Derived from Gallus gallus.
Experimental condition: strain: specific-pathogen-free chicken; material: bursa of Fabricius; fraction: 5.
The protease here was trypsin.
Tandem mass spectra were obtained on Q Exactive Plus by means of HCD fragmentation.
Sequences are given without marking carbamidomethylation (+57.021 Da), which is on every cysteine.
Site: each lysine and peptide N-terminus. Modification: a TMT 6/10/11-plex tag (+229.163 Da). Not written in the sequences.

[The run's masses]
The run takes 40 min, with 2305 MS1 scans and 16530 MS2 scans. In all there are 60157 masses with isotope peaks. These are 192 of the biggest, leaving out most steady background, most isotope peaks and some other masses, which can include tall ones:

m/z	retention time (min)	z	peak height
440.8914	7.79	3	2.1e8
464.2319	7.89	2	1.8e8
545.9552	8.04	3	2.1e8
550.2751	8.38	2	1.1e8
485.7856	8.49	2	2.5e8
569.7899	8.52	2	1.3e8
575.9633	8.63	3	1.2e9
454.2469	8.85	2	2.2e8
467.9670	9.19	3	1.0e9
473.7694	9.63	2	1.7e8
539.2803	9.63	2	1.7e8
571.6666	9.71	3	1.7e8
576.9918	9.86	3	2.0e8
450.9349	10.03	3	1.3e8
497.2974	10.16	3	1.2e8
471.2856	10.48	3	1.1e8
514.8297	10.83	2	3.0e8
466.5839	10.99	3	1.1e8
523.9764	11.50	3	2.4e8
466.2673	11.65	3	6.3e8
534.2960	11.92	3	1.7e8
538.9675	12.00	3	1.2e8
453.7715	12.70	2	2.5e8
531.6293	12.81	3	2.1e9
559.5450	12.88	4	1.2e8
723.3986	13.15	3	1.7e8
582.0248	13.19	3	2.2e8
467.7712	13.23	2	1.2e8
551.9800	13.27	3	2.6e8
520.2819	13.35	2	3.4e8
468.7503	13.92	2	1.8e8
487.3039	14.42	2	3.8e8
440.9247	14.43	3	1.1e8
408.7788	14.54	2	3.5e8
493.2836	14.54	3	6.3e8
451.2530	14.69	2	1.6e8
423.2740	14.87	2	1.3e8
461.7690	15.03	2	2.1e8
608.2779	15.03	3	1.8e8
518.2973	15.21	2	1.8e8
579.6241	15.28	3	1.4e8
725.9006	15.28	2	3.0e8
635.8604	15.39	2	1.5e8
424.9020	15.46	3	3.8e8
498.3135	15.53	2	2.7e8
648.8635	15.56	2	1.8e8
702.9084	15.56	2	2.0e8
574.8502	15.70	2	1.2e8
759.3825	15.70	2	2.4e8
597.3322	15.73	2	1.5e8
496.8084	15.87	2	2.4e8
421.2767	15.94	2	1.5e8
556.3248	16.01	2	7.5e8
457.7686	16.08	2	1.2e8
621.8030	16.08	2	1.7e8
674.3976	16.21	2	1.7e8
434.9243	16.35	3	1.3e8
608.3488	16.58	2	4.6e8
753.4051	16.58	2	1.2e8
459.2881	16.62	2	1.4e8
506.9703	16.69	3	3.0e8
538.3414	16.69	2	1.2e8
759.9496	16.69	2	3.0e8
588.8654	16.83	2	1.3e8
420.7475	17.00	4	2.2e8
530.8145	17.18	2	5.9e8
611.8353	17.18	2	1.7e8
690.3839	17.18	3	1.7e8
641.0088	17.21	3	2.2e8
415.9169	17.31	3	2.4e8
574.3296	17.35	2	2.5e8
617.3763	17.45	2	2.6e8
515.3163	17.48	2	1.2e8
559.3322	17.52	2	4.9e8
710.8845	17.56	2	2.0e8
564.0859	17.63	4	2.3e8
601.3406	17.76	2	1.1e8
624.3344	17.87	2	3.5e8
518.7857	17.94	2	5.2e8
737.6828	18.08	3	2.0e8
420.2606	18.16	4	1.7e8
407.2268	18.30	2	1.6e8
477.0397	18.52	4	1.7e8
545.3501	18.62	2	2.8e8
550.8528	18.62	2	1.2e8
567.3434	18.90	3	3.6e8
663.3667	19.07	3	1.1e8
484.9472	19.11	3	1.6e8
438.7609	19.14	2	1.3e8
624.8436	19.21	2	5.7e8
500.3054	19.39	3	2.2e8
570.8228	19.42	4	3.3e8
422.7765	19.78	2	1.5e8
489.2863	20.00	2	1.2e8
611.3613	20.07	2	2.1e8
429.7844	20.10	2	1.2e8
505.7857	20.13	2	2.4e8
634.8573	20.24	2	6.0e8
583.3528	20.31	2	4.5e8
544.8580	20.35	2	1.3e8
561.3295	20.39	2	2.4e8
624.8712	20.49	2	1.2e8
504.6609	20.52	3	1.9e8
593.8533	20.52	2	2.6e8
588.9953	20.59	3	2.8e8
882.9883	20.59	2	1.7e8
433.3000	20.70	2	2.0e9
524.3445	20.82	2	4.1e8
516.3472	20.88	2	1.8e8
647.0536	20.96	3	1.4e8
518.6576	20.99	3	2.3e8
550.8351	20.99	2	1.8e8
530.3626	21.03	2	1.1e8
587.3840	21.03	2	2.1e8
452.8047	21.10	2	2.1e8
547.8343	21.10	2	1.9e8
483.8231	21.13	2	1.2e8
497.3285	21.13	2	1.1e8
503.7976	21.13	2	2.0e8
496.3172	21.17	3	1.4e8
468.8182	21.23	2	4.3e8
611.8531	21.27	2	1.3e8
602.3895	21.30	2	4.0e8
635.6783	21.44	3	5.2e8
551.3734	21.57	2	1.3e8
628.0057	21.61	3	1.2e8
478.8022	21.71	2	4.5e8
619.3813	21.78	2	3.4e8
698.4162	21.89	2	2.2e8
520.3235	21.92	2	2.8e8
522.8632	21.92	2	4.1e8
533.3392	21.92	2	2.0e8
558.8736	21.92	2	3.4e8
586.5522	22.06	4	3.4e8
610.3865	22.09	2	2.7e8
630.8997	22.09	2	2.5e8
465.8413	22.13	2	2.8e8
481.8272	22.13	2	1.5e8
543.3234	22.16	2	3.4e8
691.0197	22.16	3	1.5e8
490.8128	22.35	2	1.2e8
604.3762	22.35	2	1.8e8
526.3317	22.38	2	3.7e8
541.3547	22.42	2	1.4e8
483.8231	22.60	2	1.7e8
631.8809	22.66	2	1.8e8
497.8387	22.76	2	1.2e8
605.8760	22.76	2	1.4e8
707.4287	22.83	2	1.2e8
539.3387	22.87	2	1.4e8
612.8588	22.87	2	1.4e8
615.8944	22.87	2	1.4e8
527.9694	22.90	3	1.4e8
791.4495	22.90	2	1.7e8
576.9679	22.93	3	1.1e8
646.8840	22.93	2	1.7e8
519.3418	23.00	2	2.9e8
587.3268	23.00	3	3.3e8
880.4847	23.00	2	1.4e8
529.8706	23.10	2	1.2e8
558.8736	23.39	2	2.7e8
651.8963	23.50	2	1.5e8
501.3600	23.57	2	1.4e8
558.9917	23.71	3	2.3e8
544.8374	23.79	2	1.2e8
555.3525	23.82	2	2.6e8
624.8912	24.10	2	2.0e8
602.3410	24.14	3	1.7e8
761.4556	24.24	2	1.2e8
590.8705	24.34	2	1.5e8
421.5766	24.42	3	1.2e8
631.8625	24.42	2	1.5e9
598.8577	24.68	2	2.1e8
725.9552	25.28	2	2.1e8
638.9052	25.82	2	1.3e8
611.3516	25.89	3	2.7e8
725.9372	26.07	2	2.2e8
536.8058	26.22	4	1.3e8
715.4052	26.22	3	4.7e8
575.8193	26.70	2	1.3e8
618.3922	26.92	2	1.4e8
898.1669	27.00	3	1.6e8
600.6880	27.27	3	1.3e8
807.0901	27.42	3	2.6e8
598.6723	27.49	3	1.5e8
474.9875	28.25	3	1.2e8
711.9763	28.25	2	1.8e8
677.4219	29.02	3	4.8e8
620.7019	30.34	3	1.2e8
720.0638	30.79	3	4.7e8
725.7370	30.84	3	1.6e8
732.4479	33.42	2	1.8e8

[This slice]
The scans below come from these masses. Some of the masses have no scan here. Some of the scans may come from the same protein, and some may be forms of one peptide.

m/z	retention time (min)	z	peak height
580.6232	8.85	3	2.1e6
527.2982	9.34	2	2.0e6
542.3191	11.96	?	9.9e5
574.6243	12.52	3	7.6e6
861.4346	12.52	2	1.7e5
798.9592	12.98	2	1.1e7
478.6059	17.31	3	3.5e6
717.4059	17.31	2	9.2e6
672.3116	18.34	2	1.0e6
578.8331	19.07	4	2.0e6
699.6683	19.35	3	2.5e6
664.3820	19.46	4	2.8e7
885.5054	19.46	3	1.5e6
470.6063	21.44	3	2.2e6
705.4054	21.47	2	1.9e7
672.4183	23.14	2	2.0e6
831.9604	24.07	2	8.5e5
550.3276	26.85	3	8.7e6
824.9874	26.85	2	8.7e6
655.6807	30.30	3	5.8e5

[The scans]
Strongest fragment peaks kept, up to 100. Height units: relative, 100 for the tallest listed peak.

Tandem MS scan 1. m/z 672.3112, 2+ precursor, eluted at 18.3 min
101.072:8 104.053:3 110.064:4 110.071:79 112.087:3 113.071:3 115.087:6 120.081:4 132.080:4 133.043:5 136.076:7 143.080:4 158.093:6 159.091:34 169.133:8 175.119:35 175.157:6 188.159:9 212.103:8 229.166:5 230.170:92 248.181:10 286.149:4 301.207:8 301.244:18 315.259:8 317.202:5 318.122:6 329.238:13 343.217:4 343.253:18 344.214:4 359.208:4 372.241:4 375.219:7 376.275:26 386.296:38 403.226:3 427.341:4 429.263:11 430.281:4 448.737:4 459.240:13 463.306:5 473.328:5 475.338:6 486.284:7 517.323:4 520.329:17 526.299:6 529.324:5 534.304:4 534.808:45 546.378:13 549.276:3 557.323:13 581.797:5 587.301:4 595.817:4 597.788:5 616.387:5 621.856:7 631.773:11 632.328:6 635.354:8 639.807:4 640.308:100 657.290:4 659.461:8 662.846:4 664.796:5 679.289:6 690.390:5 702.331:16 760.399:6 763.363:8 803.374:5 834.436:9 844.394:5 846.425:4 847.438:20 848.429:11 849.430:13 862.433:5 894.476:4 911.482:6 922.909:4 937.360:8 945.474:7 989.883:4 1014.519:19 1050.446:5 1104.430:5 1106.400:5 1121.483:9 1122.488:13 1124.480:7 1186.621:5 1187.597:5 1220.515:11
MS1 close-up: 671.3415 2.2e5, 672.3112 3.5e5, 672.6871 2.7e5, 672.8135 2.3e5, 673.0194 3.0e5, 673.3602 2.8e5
Potential peptides:
* ICEMVM(ox)CR	90%
Fragment assignments: 104.05 = immonium M | 112.09 = immonium R-NH3 | 133.04 = immonium C(cam) | 158.09 = y1-NH3 | 175.12 = y1 | 230.17 = tag ion | 315.26 = a1 | 318.12 = y2-NH3 | 343.25 = b1 | 632.33 = b3 | 640.31 = p-CH4SO²⁺ | 763.36 = b4 | 834.44 = a5 | 862.43 = b5 | 945.47 = b6-CH4SO

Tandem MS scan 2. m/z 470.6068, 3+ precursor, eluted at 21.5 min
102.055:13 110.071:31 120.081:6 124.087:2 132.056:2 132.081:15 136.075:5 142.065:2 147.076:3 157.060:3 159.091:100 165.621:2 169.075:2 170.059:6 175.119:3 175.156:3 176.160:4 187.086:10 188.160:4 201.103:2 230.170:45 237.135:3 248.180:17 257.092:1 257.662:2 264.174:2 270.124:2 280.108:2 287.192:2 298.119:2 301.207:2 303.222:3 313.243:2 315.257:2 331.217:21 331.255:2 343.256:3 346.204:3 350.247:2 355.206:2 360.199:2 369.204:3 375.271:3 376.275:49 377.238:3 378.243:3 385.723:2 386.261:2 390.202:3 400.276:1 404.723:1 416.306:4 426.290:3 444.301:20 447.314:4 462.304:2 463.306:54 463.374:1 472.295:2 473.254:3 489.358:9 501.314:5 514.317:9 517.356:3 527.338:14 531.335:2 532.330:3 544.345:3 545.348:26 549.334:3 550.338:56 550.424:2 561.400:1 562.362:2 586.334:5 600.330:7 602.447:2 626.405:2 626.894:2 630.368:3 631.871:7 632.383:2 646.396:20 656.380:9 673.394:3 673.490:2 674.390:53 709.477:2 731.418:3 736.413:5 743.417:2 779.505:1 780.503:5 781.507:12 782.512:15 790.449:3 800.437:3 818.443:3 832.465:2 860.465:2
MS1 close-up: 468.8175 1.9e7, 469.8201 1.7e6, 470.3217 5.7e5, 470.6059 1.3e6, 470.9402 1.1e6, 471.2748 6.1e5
Potential peptides:
* TLTEWSSK	99%
Fragment assignments: 102.06 = immonium E | 159.09 = immonium W | 230.17 = tag ion | 303.22 = a1 | 331.22 = b1 | 360.20 = y4-NH3²⁺ | 376.28 = y1 | 416.31 = a2 | 426.29 = b2-H2O | 444.30 = b2 | 463.31 = y2 | 517.36 = a3 | 527.34 = b3-H2O | 532.33 = y3-H2O | 545.35 = b3 | 550.34 = y3 | 646.40 = a4 | 656.38 = b4-H2O | 674.39 = b4 | 736.41 = y4 | 860.47 = b5

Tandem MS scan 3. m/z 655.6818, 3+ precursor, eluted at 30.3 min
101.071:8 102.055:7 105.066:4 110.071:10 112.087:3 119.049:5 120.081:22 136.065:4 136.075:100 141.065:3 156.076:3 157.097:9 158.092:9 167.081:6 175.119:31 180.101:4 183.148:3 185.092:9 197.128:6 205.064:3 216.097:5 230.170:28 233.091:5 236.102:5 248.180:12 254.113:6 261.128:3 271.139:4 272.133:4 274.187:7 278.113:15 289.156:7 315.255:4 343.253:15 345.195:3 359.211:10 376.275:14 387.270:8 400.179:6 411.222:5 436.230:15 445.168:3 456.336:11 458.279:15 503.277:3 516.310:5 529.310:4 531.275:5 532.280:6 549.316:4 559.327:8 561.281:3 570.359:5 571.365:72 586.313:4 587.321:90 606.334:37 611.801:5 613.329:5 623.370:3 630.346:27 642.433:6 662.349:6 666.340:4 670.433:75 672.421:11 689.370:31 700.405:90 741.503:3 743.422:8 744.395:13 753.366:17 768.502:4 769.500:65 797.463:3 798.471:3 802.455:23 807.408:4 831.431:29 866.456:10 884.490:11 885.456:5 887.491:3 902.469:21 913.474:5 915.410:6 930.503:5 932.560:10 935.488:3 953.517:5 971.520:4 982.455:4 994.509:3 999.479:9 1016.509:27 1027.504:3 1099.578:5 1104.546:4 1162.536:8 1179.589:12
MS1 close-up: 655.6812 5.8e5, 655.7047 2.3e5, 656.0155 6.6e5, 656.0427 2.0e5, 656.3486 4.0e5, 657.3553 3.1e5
Potential peptides:
* EVELPSSQLM(ox)GLFNR	99%
Fragment assignments: 101.07 = immonium Q | 102.06 = immonium E | 112.09 = immonium R-NH3 | 120.08 = immonium F | 158.09 = y1-NH3 | 175.12 = y1 | 230.17 = tag ion | 272.13 = y2-NH3 | 359.21 = b1 | 400.18 = int. PSSQ | 436.23 = y3 | 458.28 = b2 | 532.28 = y4-NH3 | 549.32 = y4 | 559.33 = a3 | 587.32 = b3 | 606.33 = y5 | 689.37 = y6-CH4SO | 700.41 = b4 | 753.37 = y6 | 797.46 = b5 | 798.47 = b5+i | 802.46 = y7-CH4SO | 866.46 = y7 | 884.49 = b6 | 953.52 = b7-H2O | 971.52 = b7 | 994.51 = y8 | 1099.58 = b8

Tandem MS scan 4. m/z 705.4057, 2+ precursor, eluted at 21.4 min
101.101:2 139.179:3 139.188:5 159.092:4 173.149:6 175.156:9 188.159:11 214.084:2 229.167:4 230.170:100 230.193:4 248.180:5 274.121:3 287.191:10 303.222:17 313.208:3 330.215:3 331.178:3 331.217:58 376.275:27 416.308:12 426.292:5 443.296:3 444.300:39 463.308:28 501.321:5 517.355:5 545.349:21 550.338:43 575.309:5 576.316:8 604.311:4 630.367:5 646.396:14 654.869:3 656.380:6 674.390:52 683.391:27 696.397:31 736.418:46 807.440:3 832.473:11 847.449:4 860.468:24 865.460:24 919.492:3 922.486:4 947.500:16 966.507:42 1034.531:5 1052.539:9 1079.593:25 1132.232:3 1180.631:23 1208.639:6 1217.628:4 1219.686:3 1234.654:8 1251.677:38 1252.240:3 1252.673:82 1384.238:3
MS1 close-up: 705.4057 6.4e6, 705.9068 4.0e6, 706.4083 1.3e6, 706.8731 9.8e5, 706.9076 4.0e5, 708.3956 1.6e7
The same neutral mass as scan 2, in a different charge state and at about the same time. Shared peaks include that scan's b2, b3, b4, b5, y1, y2, y3 and y4.
Potential peptides:
* TLTEWSSK	99%
Fragment assignments: 159.09 = immonium W | 230.17 = tag ion | 303.22 = a1 | 331.22 = b1 | 376.28 = y1 | 416.31 = a2 | 426.29 = b2-H2O | 444.30 = b2 | 463.31 = y2 | 517.36 = a3 | 545.35 = b3 | 550.34 = y3 | 646.40 = a4 | 656.38 = b4-H2O | 674.39 = b4 | 696.40 = p-H2O²⁺ | 736.42 = y4 | 832.47 = a5 | 847.45 = y5-H2O | 860.47 = b5 | 865.46 = y5 | 947.50 = b6 | 966.51 = y6 | 1034.53 = b7 | 1079.59 = y7

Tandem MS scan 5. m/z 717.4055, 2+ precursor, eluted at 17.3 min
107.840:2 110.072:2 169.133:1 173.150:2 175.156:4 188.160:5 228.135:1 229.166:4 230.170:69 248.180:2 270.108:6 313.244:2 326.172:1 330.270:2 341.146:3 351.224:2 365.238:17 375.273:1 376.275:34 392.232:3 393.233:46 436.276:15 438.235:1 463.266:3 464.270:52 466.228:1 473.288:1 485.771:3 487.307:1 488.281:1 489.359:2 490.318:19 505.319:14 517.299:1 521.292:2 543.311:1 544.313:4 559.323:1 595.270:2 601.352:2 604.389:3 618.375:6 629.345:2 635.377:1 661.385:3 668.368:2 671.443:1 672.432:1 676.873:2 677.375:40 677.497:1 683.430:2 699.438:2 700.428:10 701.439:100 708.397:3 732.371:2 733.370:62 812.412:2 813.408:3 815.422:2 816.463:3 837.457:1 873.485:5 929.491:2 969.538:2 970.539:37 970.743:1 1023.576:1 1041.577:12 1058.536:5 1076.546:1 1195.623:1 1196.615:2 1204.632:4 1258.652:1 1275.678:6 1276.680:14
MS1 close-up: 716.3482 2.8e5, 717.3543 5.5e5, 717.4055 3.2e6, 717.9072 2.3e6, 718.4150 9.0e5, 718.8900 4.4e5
Potential peptides:
* YAPGDPVEK	99%
Fragment assignments: 230.17 = tag ion | 270.11 = int. PGD | 326.17 = int. PVE | 341.15 = int. APGD | 351.22 = y4²⁺ | 365.24 = a1 | 376.28 = y1 | 393.23 = b1 | 436.28 = a2 | 464.27 = b2 | 466.23 = int. PGDPV | 485.77 = y7²⁺ | 487.31 = y2-H2O | 505.32 = y2 | 521.29 = y8²⁺ | 543.31 = b3-H2O | 595.27 = int. PGDPVE | 604.39 = y3 | 683.43 = y4-H2O | 701.44 = y4 | 708.40 = p-H2O²⁺ | 733.37 = b5 | 812.41 = b6-H2O | 816.46 = y5 | 873.49 = y6 | 929.49 = b7 | 970.54 = y7 | 1041.58 = y8 | 1058.54 = b8

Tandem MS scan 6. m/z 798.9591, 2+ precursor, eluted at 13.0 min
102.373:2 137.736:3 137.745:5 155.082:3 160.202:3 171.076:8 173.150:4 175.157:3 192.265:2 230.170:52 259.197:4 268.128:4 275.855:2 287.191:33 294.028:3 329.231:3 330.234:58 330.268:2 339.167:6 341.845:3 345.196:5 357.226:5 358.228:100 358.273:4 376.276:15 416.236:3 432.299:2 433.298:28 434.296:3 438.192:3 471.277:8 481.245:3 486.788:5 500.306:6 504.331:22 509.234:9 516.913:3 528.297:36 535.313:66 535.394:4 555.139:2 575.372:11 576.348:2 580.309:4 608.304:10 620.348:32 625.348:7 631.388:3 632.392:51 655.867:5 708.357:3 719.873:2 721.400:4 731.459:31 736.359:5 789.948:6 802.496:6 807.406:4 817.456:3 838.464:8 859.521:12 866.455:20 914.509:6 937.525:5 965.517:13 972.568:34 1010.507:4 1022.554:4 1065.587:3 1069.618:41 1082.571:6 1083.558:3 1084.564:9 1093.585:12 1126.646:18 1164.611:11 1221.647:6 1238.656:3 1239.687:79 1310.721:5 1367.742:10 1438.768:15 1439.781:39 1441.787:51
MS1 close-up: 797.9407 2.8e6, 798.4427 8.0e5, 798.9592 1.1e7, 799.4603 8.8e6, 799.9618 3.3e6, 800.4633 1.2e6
Potential peptides: unassigned

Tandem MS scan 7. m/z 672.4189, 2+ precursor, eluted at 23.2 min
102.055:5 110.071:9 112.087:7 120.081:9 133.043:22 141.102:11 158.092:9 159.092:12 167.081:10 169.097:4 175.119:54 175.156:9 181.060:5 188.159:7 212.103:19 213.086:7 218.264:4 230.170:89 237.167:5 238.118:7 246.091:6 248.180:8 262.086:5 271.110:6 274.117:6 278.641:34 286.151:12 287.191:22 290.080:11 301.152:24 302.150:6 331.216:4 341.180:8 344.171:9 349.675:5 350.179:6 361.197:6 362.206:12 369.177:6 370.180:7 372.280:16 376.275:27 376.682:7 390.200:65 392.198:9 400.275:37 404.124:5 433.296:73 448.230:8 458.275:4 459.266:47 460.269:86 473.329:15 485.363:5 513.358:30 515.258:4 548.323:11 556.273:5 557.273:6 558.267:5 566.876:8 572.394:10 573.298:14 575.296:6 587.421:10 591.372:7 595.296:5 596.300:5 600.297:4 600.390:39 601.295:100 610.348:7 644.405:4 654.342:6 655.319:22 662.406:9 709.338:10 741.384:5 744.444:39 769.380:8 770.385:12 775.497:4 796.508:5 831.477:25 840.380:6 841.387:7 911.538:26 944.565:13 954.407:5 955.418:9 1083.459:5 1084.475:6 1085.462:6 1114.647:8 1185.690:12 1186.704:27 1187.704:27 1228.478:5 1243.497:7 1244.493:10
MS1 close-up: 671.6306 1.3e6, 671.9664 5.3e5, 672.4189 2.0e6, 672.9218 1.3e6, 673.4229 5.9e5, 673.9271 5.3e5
Potential peptides:
* GILSPVDGK	99%
Fragment assignments: 230.17 = tag ion | 287.19 = b1 | 369.18 = int. PVDG | 372.28 = a2 | 376.28 = y1 | 400.28 = b2 | 433.30 = y2 | 485.36 = a3 | 513.36 = b3 | 548.32 = y3 | 572.39 = a4 | 600.39 = b4 | 744.44 = y5 | 796.51 = b6 | 831.48 = y6 | 911.54 = b7 | 944.57 = y7

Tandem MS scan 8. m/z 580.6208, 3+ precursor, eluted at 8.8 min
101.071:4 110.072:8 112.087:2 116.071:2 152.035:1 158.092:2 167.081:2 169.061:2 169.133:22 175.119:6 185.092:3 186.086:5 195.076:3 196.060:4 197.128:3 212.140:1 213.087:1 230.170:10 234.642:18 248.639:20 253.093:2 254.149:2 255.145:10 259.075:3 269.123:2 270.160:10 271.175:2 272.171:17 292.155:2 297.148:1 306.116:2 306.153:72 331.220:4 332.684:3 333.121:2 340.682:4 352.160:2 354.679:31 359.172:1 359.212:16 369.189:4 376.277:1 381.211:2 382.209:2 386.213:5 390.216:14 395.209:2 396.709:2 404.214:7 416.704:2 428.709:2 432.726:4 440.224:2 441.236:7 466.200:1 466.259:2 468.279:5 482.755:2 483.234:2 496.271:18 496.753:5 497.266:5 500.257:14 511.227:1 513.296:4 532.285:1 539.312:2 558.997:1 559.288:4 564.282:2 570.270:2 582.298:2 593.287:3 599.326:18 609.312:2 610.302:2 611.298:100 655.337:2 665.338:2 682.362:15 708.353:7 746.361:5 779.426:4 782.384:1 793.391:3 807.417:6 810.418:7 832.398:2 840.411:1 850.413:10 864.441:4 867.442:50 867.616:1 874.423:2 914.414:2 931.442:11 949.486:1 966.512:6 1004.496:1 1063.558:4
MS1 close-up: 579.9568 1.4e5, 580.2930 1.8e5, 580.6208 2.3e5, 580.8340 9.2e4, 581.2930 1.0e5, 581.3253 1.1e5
Potential peptides:
* EHDPVGQM(ox)VNNPR as its M+2 isotope	90%
Fragment assignments: 101.07 = immonium Q | 110.07 = immonium H | 112.09 = immonium R-NH3 | 158.09 = y1-NH3 | 169.13 = int. PV-CO | 175.12 = y1 | 185.09 = int. DP-CO | 186.09 = int. GQ | 197.13 = int. PV | 213.09 = int. DP | 230.17 = tag ion | 248.64 = b2²⁺ | 253.09 = int. HD | 254.15 = int. PVG | 255.15 = y2-NH3 | 272.17 = y2 | 297.15 = b3-H2O²⁺ | 306.15 = b3²⁺ | 331.22 = a1 | 333.12 = int. GQM(ox) | 354.68 = b4²⁺ | 359.21 = b1 | 369.19 = y3-NH3 | 382.21 = int. PVGQ | 386.21 = y3 | 395.21 = b5-H2O²⁺ | 404.21 = b5²⁺ | 432.73 = b6²⁺ | 468.28 = a2 | 483.23 = y4-NH3 | 496.27 = b2 | 496.75 = b7²⁺ | 500.26 = y4 | 532.29 = y10-CH4SO²⁺ | 564.28 = y10²⁺ | 570.27 = b8²⁺ | 582.30 = y5-NH3 | 593.29 = b3-H2O | 599.33 = y5 | 611.30 = b3 | 682.36 = y6-CH4SO | 708.35 = b4 | 746.36 = y6 | 779.43 = a5 | 807.42 = b5 | 810.42 = y7-CH4SO | 864.44 = b6 | 867.44 = y8-CH4SO | 874.42 = y7 | 914.41 = y8-NH3 | 931.44 = y8 | 966.51 = y9-CH4SO | 1063.56 = y10-CH4SO

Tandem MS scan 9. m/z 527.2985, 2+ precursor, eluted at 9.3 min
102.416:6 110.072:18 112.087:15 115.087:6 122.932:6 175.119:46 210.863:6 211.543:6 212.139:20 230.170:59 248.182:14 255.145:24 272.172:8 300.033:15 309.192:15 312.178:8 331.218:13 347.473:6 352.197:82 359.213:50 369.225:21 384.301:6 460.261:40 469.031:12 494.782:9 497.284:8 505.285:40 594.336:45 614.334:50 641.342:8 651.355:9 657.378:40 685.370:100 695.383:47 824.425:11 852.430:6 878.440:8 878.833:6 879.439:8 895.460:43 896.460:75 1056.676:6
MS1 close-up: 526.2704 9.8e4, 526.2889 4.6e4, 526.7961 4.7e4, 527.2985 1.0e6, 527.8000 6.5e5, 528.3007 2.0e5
Potential peptides:
* ETPGAPPR	99%
Fragment assignments: 112.09 = immonium R-NH3 | 175.12 = y1 | 230.17 = tag ion | 255.15 = y2-NH3 | 272.17 = y2 | 331.22 = a1 | 352.20 = y3-NH3 | 359.21 = b1 | 369.23 = y3 | 460.26 = b2 | 497.28 = y5 | 594.34 = y6 | 614.33 = b4 | 657.38 = a5 | 685.37 = b5 | 695.38 = y7

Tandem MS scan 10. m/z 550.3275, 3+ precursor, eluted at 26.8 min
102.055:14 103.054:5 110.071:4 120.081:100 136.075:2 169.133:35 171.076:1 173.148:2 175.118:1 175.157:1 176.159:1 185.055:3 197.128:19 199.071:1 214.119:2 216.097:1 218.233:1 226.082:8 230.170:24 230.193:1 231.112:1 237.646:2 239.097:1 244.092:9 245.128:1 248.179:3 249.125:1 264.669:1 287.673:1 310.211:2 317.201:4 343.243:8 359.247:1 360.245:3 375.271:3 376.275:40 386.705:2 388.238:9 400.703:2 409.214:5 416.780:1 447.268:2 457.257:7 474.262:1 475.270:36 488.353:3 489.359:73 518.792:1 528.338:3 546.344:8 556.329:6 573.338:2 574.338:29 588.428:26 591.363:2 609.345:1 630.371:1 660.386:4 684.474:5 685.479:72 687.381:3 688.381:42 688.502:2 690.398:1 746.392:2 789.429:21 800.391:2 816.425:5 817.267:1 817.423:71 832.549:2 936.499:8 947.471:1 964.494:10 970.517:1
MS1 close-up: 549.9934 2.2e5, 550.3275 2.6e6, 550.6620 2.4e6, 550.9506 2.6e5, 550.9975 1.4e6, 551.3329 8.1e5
Potential peptides:
* SASVNEFPVLK	99%
Fragment assignments: 102.06 = immonium E | 120.08 = immonium F | 169.13 = int. PV-CO | 197.13 = int. PV | 214.12 = int. VN | 216.10 = int. NE-CO | 226.08 = int. NE-H2O | 230.17 = tag ion | 244.09 = int. NE | 245.13 = int. FP | 310.21 = int. PVL | 317.20 = b1 | 343.24 = y4²⁺ | 359.25 = y1-NH3 | 360.25 = a2 | 376.28 = y1 | 388.24 = b2 | 416.78 = y5²⁺ | 457.26 = b3-H2O | 475.27 = b3 | 489.36 = y2 | 546.34 = a4 | 556.33 = b4-H2O | 574.34 = b4 | 588.43 = y3 | 660.39 = a5 | 685.48 = y4 | 688.38 = b5 | 789.43 = a6 | 800.39 = b6-NH3 | 817.42 = b6 | 832.55 = y5 | 936.50 = a7 | 947.47 = b7-NH3 | 964.49 = b7

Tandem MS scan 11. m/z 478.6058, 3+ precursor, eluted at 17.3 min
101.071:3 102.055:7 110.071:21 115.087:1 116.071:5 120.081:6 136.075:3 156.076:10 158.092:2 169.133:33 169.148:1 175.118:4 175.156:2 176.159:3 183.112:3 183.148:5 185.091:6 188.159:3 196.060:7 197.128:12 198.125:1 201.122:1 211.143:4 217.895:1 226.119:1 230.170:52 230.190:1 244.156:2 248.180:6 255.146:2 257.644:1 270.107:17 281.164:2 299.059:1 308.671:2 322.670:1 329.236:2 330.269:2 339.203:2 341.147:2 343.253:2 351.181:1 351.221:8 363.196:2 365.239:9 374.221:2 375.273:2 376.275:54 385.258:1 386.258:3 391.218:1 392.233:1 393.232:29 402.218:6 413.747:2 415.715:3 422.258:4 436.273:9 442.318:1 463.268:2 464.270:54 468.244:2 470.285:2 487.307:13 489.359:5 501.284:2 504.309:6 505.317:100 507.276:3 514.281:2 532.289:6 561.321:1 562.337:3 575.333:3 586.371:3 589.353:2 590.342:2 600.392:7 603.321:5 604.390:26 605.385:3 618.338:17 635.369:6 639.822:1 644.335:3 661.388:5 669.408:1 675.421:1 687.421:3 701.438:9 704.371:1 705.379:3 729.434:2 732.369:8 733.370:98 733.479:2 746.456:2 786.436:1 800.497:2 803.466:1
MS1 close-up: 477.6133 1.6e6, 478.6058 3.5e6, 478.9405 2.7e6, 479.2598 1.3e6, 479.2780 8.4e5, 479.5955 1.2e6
The same neutral mass as scan 5, at another charge and at about the same time. Recurring here: scan 5's b1, b2, b5, y1, y2, y3, y4 and y4²⁺.
Potential peptides:
* YAPGDPVEK	99%
Fragment assignments: 102.06 = immonium E | 136.08 = immonium Y | 169.13 = int. PV-CO | 197.13 = int. PV | 226.12 = int. APG | 230.17 = tag ion | 244.16 = y2-H2O²⁺ | 270.11 = int. PGD | 341.15 = int. APGD | 351.22 = y4²⁺ | 365.24 = a1 | 376.28 = y1 | 393.23 = b1 | 436.27 = a2 | 464.27 = b2 | 487.31 = y2-H2O | 505.32 = y2 | 561.32 = b3 | 586.37 = y3-H2O | 604.39 = y3 | 618.34 = b4 | 701.44 = y4 | 705.38 = a5 | 733.37 = b5

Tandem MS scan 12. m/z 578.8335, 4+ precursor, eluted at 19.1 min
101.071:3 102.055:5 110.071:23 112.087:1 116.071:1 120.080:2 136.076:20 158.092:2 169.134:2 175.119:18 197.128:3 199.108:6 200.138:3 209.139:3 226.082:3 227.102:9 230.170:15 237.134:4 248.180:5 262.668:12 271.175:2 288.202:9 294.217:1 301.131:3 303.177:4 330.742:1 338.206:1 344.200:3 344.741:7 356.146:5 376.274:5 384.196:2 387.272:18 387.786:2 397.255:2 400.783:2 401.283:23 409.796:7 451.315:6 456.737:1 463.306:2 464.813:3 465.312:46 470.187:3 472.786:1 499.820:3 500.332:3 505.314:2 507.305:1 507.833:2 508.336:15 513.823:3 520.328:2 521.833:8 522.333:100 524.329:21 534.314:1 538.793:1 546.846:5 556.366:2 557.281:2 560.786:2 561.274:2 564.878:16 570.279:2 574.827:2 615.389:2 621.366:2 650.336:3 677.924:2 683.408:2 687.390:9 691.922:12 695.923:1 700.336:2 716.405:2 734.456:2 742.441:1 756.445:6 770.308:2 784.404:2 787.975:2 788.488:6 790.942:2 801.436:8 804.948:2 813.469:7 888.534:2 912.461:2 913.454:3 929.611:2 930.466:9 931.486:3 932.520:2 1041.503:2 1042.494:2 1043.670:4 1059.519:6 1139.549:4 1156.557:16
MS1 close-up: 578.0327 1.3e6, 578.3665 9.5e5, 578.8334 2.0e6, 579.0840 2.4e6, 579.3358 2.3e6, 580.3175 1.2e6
Potential peptides:
* KTLQNLPEENYHVLR	99%
Fragment assignments: 101.07 = immonium Q | 102.06 = immonium E | 110.07 = immonium H | 112.09 = immonium R-NH3 | 136.08 = immonium Y | 158.09 = y1-NH3 | 175.12 = y1 | 199.11 = int. PE-CO | 209.14 = int. HV-CO | 227.10 = int. PE | 230.17 = tag ion | 237.13 = int. HV | 262.67 = y4²⁺ | 271.18 = y2-NH3 | 288.20 = y2 | 294.22 = b1²⁺ | 301.13 = int. YH | 344.20 = y5²⁺ | 344.74 = b2²⁺ | 356.15 = int. PEE | 387.27 = y3 | 401.28 = b3²⁺ | 456.74 = y7-H2O²⁺ | 465.31 = b4²⁺ | 470.19 = int. PEEN | 507.31 = y4-NH3 | 513.82 = b5-NH3²⁺ | 522.33 = b5²⁺ | 524.33 = y4 | 570.28 = y9-NH3²⁺ | 683.41 = b8-NH3²⁺ | 687.39 = y5 | 691.92 = b8²⁺ | 756.45 = b9²⁺ | 770.31 = int. PEENYH | 784.40 = y6-NH3 | 801.44 = y6 | 804.95 = b10-NH3²⁺ | 813.47 = b10²⁺ | 912.46 = y7-H2O | 913.45 = y7-NH3 | 929.61 = b4 | 1041.50 = y8-H2O | 1042.49 = y8-NH3 | 1059.52 = y8 | 1139.55 = y9-NH3

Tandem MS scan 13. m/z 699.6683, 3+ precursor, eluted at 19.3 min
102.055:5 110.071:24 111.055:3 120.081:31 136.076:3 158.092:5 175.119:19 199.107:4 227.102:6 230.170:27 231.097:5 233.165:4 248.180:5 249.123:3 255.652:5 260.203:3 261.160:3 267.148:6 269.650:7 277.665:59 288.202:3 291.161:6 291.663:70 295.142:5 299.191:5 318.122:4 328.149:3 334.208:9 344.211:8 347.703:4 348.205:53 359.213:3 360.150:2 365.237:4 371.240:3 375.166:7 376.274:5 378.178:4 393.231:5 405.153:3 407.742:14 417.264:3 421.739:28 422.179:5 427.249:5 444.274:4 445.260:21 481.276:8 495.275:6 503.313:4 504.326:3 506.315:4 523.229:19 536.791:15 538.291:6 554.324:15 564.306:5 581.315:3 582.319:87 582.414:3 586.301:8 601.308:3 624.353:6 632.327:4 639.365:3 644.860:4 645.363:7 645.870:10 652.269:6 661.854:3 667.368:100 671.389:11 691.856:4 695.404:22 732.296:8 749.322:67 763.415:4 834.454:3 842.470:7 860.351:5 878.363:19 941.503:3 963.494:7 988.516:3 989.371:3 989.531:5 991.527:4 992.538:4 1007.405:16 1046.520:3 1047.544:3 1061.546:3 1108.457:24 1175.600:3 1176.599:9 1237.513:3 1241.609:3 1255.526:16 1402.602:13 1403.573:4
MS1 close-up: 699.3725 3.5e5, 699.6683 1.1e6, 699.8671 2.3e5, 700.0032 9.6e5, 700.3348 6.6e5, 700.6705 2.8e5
Potential peptides:
* NTHIFFTEEPETSCR	99%
Fragment assignments: 102.06 = immonium E | 110.07 = immonium H | 120.08 = immonium F | 158.09 = y1-NH3 | 175.12 = y1 | 199.11 = int. EP-CO | 227.10 = int. EP | 230.17 = tag ion | 231.10 = int. TE | 233.17 = int. IF-CO | 249.12 = int. FT | 261.16 = int. IF | 267.15 = int. FF-CO | 291.66 = b3²⁺ | 295.14 = int. FF | 318.12 = y2-NH3 | 328.15 = int. PET | 344.21 = b1 | 348.21 = b4²⁺ | 375.17 = y6²⁺ | 405.15 = y3-NH3 | 417.26 = a2 | 421.74 = b5²⁺ | 422.18 = y3 | 427.25 = b2-H2O | 445.26 = b2 | 495.28 = b6²⁺ | 523.23 = y4 | 536.79 = b7-H2O²⁺ | 554.32 = a3 | 564.31 = b3-H2O | 582.32 = b3 | 601.31 = b8-H2O²⁺ | 652.27 = y5 | 695.40 = b4 | 732.30 = y6-NH3 | 749.32 = y6 | 842.47 = b5 | 860.35 = y7-H2O | 878.36 = y7 | 989.53 = b6 | 1007.41 = y8 | 1108.46 = y9 | 1237.51 = y10-H2O | 1255.53 = y10 | 1402.60 = y11

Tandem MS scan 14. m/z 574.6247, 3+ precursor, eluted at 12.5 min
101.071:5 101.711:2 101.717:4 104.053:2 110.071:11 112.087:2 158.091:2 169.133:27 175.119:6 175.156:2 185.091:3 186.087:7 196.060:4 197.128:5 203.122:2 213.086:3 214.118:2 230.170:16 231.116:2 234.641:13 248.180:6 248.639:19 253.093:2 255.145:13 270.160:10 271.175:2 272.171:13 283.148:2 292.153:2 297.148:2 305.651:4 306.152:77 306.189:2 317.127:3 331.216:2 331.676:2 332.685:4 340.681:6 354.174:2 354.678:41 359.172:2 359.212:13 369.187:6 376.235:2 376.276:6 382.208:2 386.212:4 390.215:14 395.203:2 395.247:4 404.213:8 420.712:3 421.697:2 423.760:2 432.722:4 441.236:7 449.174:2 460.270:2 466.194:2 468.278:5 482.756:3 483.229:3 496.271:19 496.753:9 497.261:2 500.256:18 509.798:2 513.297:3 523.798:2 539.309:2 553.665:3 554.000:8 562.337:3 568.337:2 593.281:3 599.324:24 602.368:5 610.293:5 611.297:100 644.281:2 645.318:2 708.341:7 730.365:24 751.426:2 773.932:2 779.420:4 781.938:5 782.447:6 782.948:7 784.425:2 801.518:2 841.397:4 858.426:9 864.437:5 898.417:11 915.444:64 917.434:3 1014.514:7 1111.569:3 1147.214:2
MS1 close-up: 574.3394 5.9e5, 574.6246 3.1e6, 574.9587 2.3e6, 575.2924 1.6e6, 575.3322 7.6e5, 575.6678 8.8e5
Potential peptides:
* EHDPVGQMVNNPR	99%
Fragment assignments: 101.07 = immonium Q | 104.05 = immonium M | 110.07 = immonium H | 112.09 = immonium R-NH3 | 158.09 = y1-NH3 | 169.13 = int. PV-CO | 175.12 = y1 | 185.09 = int. DP-CO | 186.09 = int. GQ | 197.13 = int. PV | 203.12 = int. MV-CO | 213.09 = int. DP | 214.12 = int. VN | 230.17 = tag ion | 231.12 = int. MV | 248.64 = b2²⁺ | 253.09 = int. HD | 255.15 = y2-NH3 | 272.17 = y2 | 297.15 = b3-H2O²⁺ | 306.15 = b3²⁺ | 317.13 = int. GQM | 331.22 = a1 | 354.68 = b4²⁺ | 359.17 = int. QMV | 359.21 = b1 | 369.19 = y3-NH3 | 382.21 = int. PVGQ | 386.21 = y3 | 404.21 = b5²⁺ | 432.72 = b6²⁺ | 468.28 = a2 | 483.23 = y4-NH3 | 496.27 = b2 | 496.75 = b7²⁺ | 500.26 = y4 | 593.28 = b3-H2O | 599.32 = y5 | 611.30 = b3 | 730.37 = y6 | 841.40 = y7-NH3 | 858.43 = y7 | 864.44 = b6 | 898.42 = y8-NH3 | 915.44 = y8 | 1014.51 = y9 | 1111.57 = y10

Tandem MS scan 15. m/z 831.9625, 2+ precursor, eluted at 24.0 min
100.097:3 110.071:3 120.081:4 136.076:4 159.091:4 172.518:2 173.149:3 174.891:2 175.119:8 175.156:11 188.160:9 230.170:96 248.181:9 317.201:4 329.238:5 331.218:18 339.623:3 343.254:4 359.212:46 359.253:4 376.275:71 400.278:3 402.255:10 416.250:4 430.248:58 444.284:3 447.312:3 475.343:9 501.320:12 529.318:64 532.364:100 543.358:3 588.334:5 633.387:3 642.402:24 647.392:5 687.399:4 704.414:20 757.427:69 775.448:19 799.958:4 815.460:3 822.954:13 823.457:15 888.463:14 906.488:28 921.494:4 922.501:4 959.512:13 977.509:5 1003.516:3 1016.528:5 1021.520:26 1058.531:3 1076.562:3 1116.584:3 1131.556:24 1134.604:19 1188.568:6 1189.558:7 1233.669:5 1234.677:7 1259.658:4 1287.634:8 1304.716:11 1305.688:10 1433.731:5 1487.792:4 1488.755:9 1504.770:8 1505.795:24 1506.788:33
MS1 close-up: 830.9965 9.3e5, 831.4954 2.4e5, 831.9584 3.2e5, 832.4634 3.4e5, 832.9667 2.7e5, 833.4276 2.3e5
Potential peptides:
* EAVIDMAGDGVK	99%
Fragment assignments: 230.17 = tag ion | 331.22 = a1 | 359.21 = b1 | 359.25 = y1-NH3 | 376.28 = y1 | 402.26 = a2 | 430.25 = b2 | 475.34 = y2 | 501.32 = a3 | 529.32 = b3 | 532.36 = y3 | 642.40 = b4 | 647.39 = y4 | 704.41 = y5 | 757.43 = b5 | 775.45 = y6 | 822.95 = p-H2O²⁺ | 823.46 = p-NH3²⁺ | 888.46 = b6 | 906.49 = y7 | 959.51 = b7 | 1003.52 = y8-H2O | 1016.53 = b8 | 1021.52 = y8 | 1116.58 = y9-H2O | 1131.56 = b9 | 1134.60 = y9 | 1188.57 = b10 | 1233.67 = y10 | 1234.68 = y10+i | 1287.63 = b11 | 1304.72 = y11

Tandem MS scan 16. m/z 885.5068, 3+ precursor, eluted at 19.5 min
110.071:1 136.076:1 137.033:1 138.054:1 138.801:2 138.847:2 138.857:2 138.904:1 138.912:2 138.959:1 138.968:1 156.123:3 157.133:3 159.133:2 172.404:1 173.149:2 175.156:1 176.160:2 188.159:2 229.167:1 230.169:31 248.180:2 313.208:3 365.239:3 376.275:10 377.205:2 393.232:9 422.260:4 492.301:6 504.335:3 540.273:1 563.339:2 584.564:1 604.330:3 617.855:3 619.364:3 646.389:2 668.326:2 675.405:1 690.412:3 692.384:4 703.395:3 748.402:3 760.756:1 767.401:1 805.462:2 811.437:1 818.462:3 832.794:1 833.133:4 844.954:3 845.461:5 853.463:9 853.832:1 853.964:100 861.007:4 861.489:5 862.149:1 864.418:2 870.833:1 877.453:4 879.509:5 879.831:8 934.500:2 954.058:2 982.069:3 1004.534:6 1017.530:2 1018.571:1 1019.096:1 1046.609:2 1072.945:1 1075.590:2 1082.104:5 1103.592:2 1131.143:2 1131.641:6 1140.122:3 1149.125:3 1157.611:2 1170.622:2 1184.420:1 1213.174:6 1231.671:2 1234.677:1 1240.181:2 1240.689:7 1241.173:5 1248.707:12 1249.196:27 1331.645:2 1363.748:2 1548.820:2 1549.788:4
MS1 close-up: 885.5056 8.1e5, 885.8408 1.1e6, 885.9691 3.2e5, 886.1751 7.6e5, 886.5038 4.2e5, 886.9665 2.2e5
Potential peptides:
* YVAEIEKEKEENEK	99%
Fragment assignments: 136.08 = immonium Y | 230.17 = tag ion | 365.24 = a1 | 376.28 = y1 | 393.23 = b1 | 492.30 = b2 | 563.34 = b3 | 617.86 = y6²⁺ | 619.36 = y3 | 646.39 = b7²⁺ | 692.38 = b4 | 748.40 = y4 | 805.46 = b5 | 861.01 = y8²⁺ | 877.45 = y5 | 879.51 = p-H2O³⁺ | 879.83 = p-NH3³⁺ | 934.50 = b6 | 954.06 = b10²⁺ | 982.07 = y10²⁺ | 1018.57 = b11²⁺ | 1075.59 = b12²⁺ | 1082.10 = y12²⁺ | 1131.64 = y13²⁺ | 1140.12 = b13²⁺ | 1363.75 = y7

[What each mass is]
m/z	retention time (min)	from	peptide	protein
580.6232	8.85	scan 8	EHDPVGQM(ox)VNNPR as its M+2 isotope	CSE1L
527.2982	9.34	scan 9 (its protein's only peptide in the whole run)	ETPGAPPR	RING-type domain-containing protein (A0A8V0XMN9) (rests on one peptide)
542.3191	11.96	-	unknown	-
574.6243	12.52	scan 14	EHDPVGQMVNNPR	CSE1L
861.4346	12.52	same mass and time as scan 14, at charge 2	EHDPVGQMVNNPR	CSE1L
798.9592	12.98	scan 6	unknown	-
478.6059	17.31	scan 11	YAPGDPVEK	NAT10
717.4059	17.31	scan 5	YAPGDPVEK	NAT10
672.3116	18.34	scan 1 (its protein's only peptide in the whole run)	ICEMVM(ox)CR	aldose reductase (E1BVD1) (rests on one peptide)
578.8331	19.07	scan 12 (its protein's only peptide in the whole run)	KTLQNLPEENYHVLR	ARHGAP1 (rests on one peptide)
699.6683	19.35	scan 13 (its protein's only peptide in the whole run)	NTHIFFTEEPETSCR	TGS1 (rests on one peptide)
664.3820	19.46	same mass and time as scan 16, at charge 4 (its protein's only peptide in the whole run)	YVAEIEKEKEENEK	PSMA7 (rests on one peptide)
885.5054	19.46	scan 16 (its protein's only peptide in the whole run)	YVAEIEKEKEENEK	PSMA7 (rests on one peptide)
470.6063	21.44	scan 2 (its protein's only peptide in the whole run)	TLTEWSSK	Glutamate--cysteine ligase regulatory subunit (Q5ZL03) (rests on one peptide)
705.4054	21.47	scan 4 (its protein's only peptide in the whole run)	TLTEWSSK	Glutamate--cysteine ligase regulatory subunit (Q5ZL03) (rests on one peptide)
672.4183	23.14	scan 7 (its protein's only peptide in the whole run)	GILSPVDGK	ZFYVE16 (rests on one peptide)
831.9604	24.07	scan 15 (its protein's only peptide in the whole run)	EAVIDMAGDGVK	sphingomyelin phosphodiesterase (A0A8V0X7P6) (rests on one peptide)
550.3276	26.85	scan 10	SASVNEFPVLK	CSE1L
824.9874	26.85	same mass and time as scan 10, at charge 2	SASVNEFPVLK	CSE1L
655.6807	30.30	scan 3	EVELPSSQLM(ox)GLFNR	NAT10

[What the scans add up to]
- Scans 3, 5 and 11: 2 peptides of RNA cytidine acetyltransferase (NAT10, A0A8V1A820). These scans cover residues 471-479 and 882-896 of its 1019 residues.
- Scans 8, 10 and 14: 2 peptides of Exportin-2 (CSE1L, A0A8V0ZVB3). These scans cover residues 488-498 and 930-942 of its 988 residues.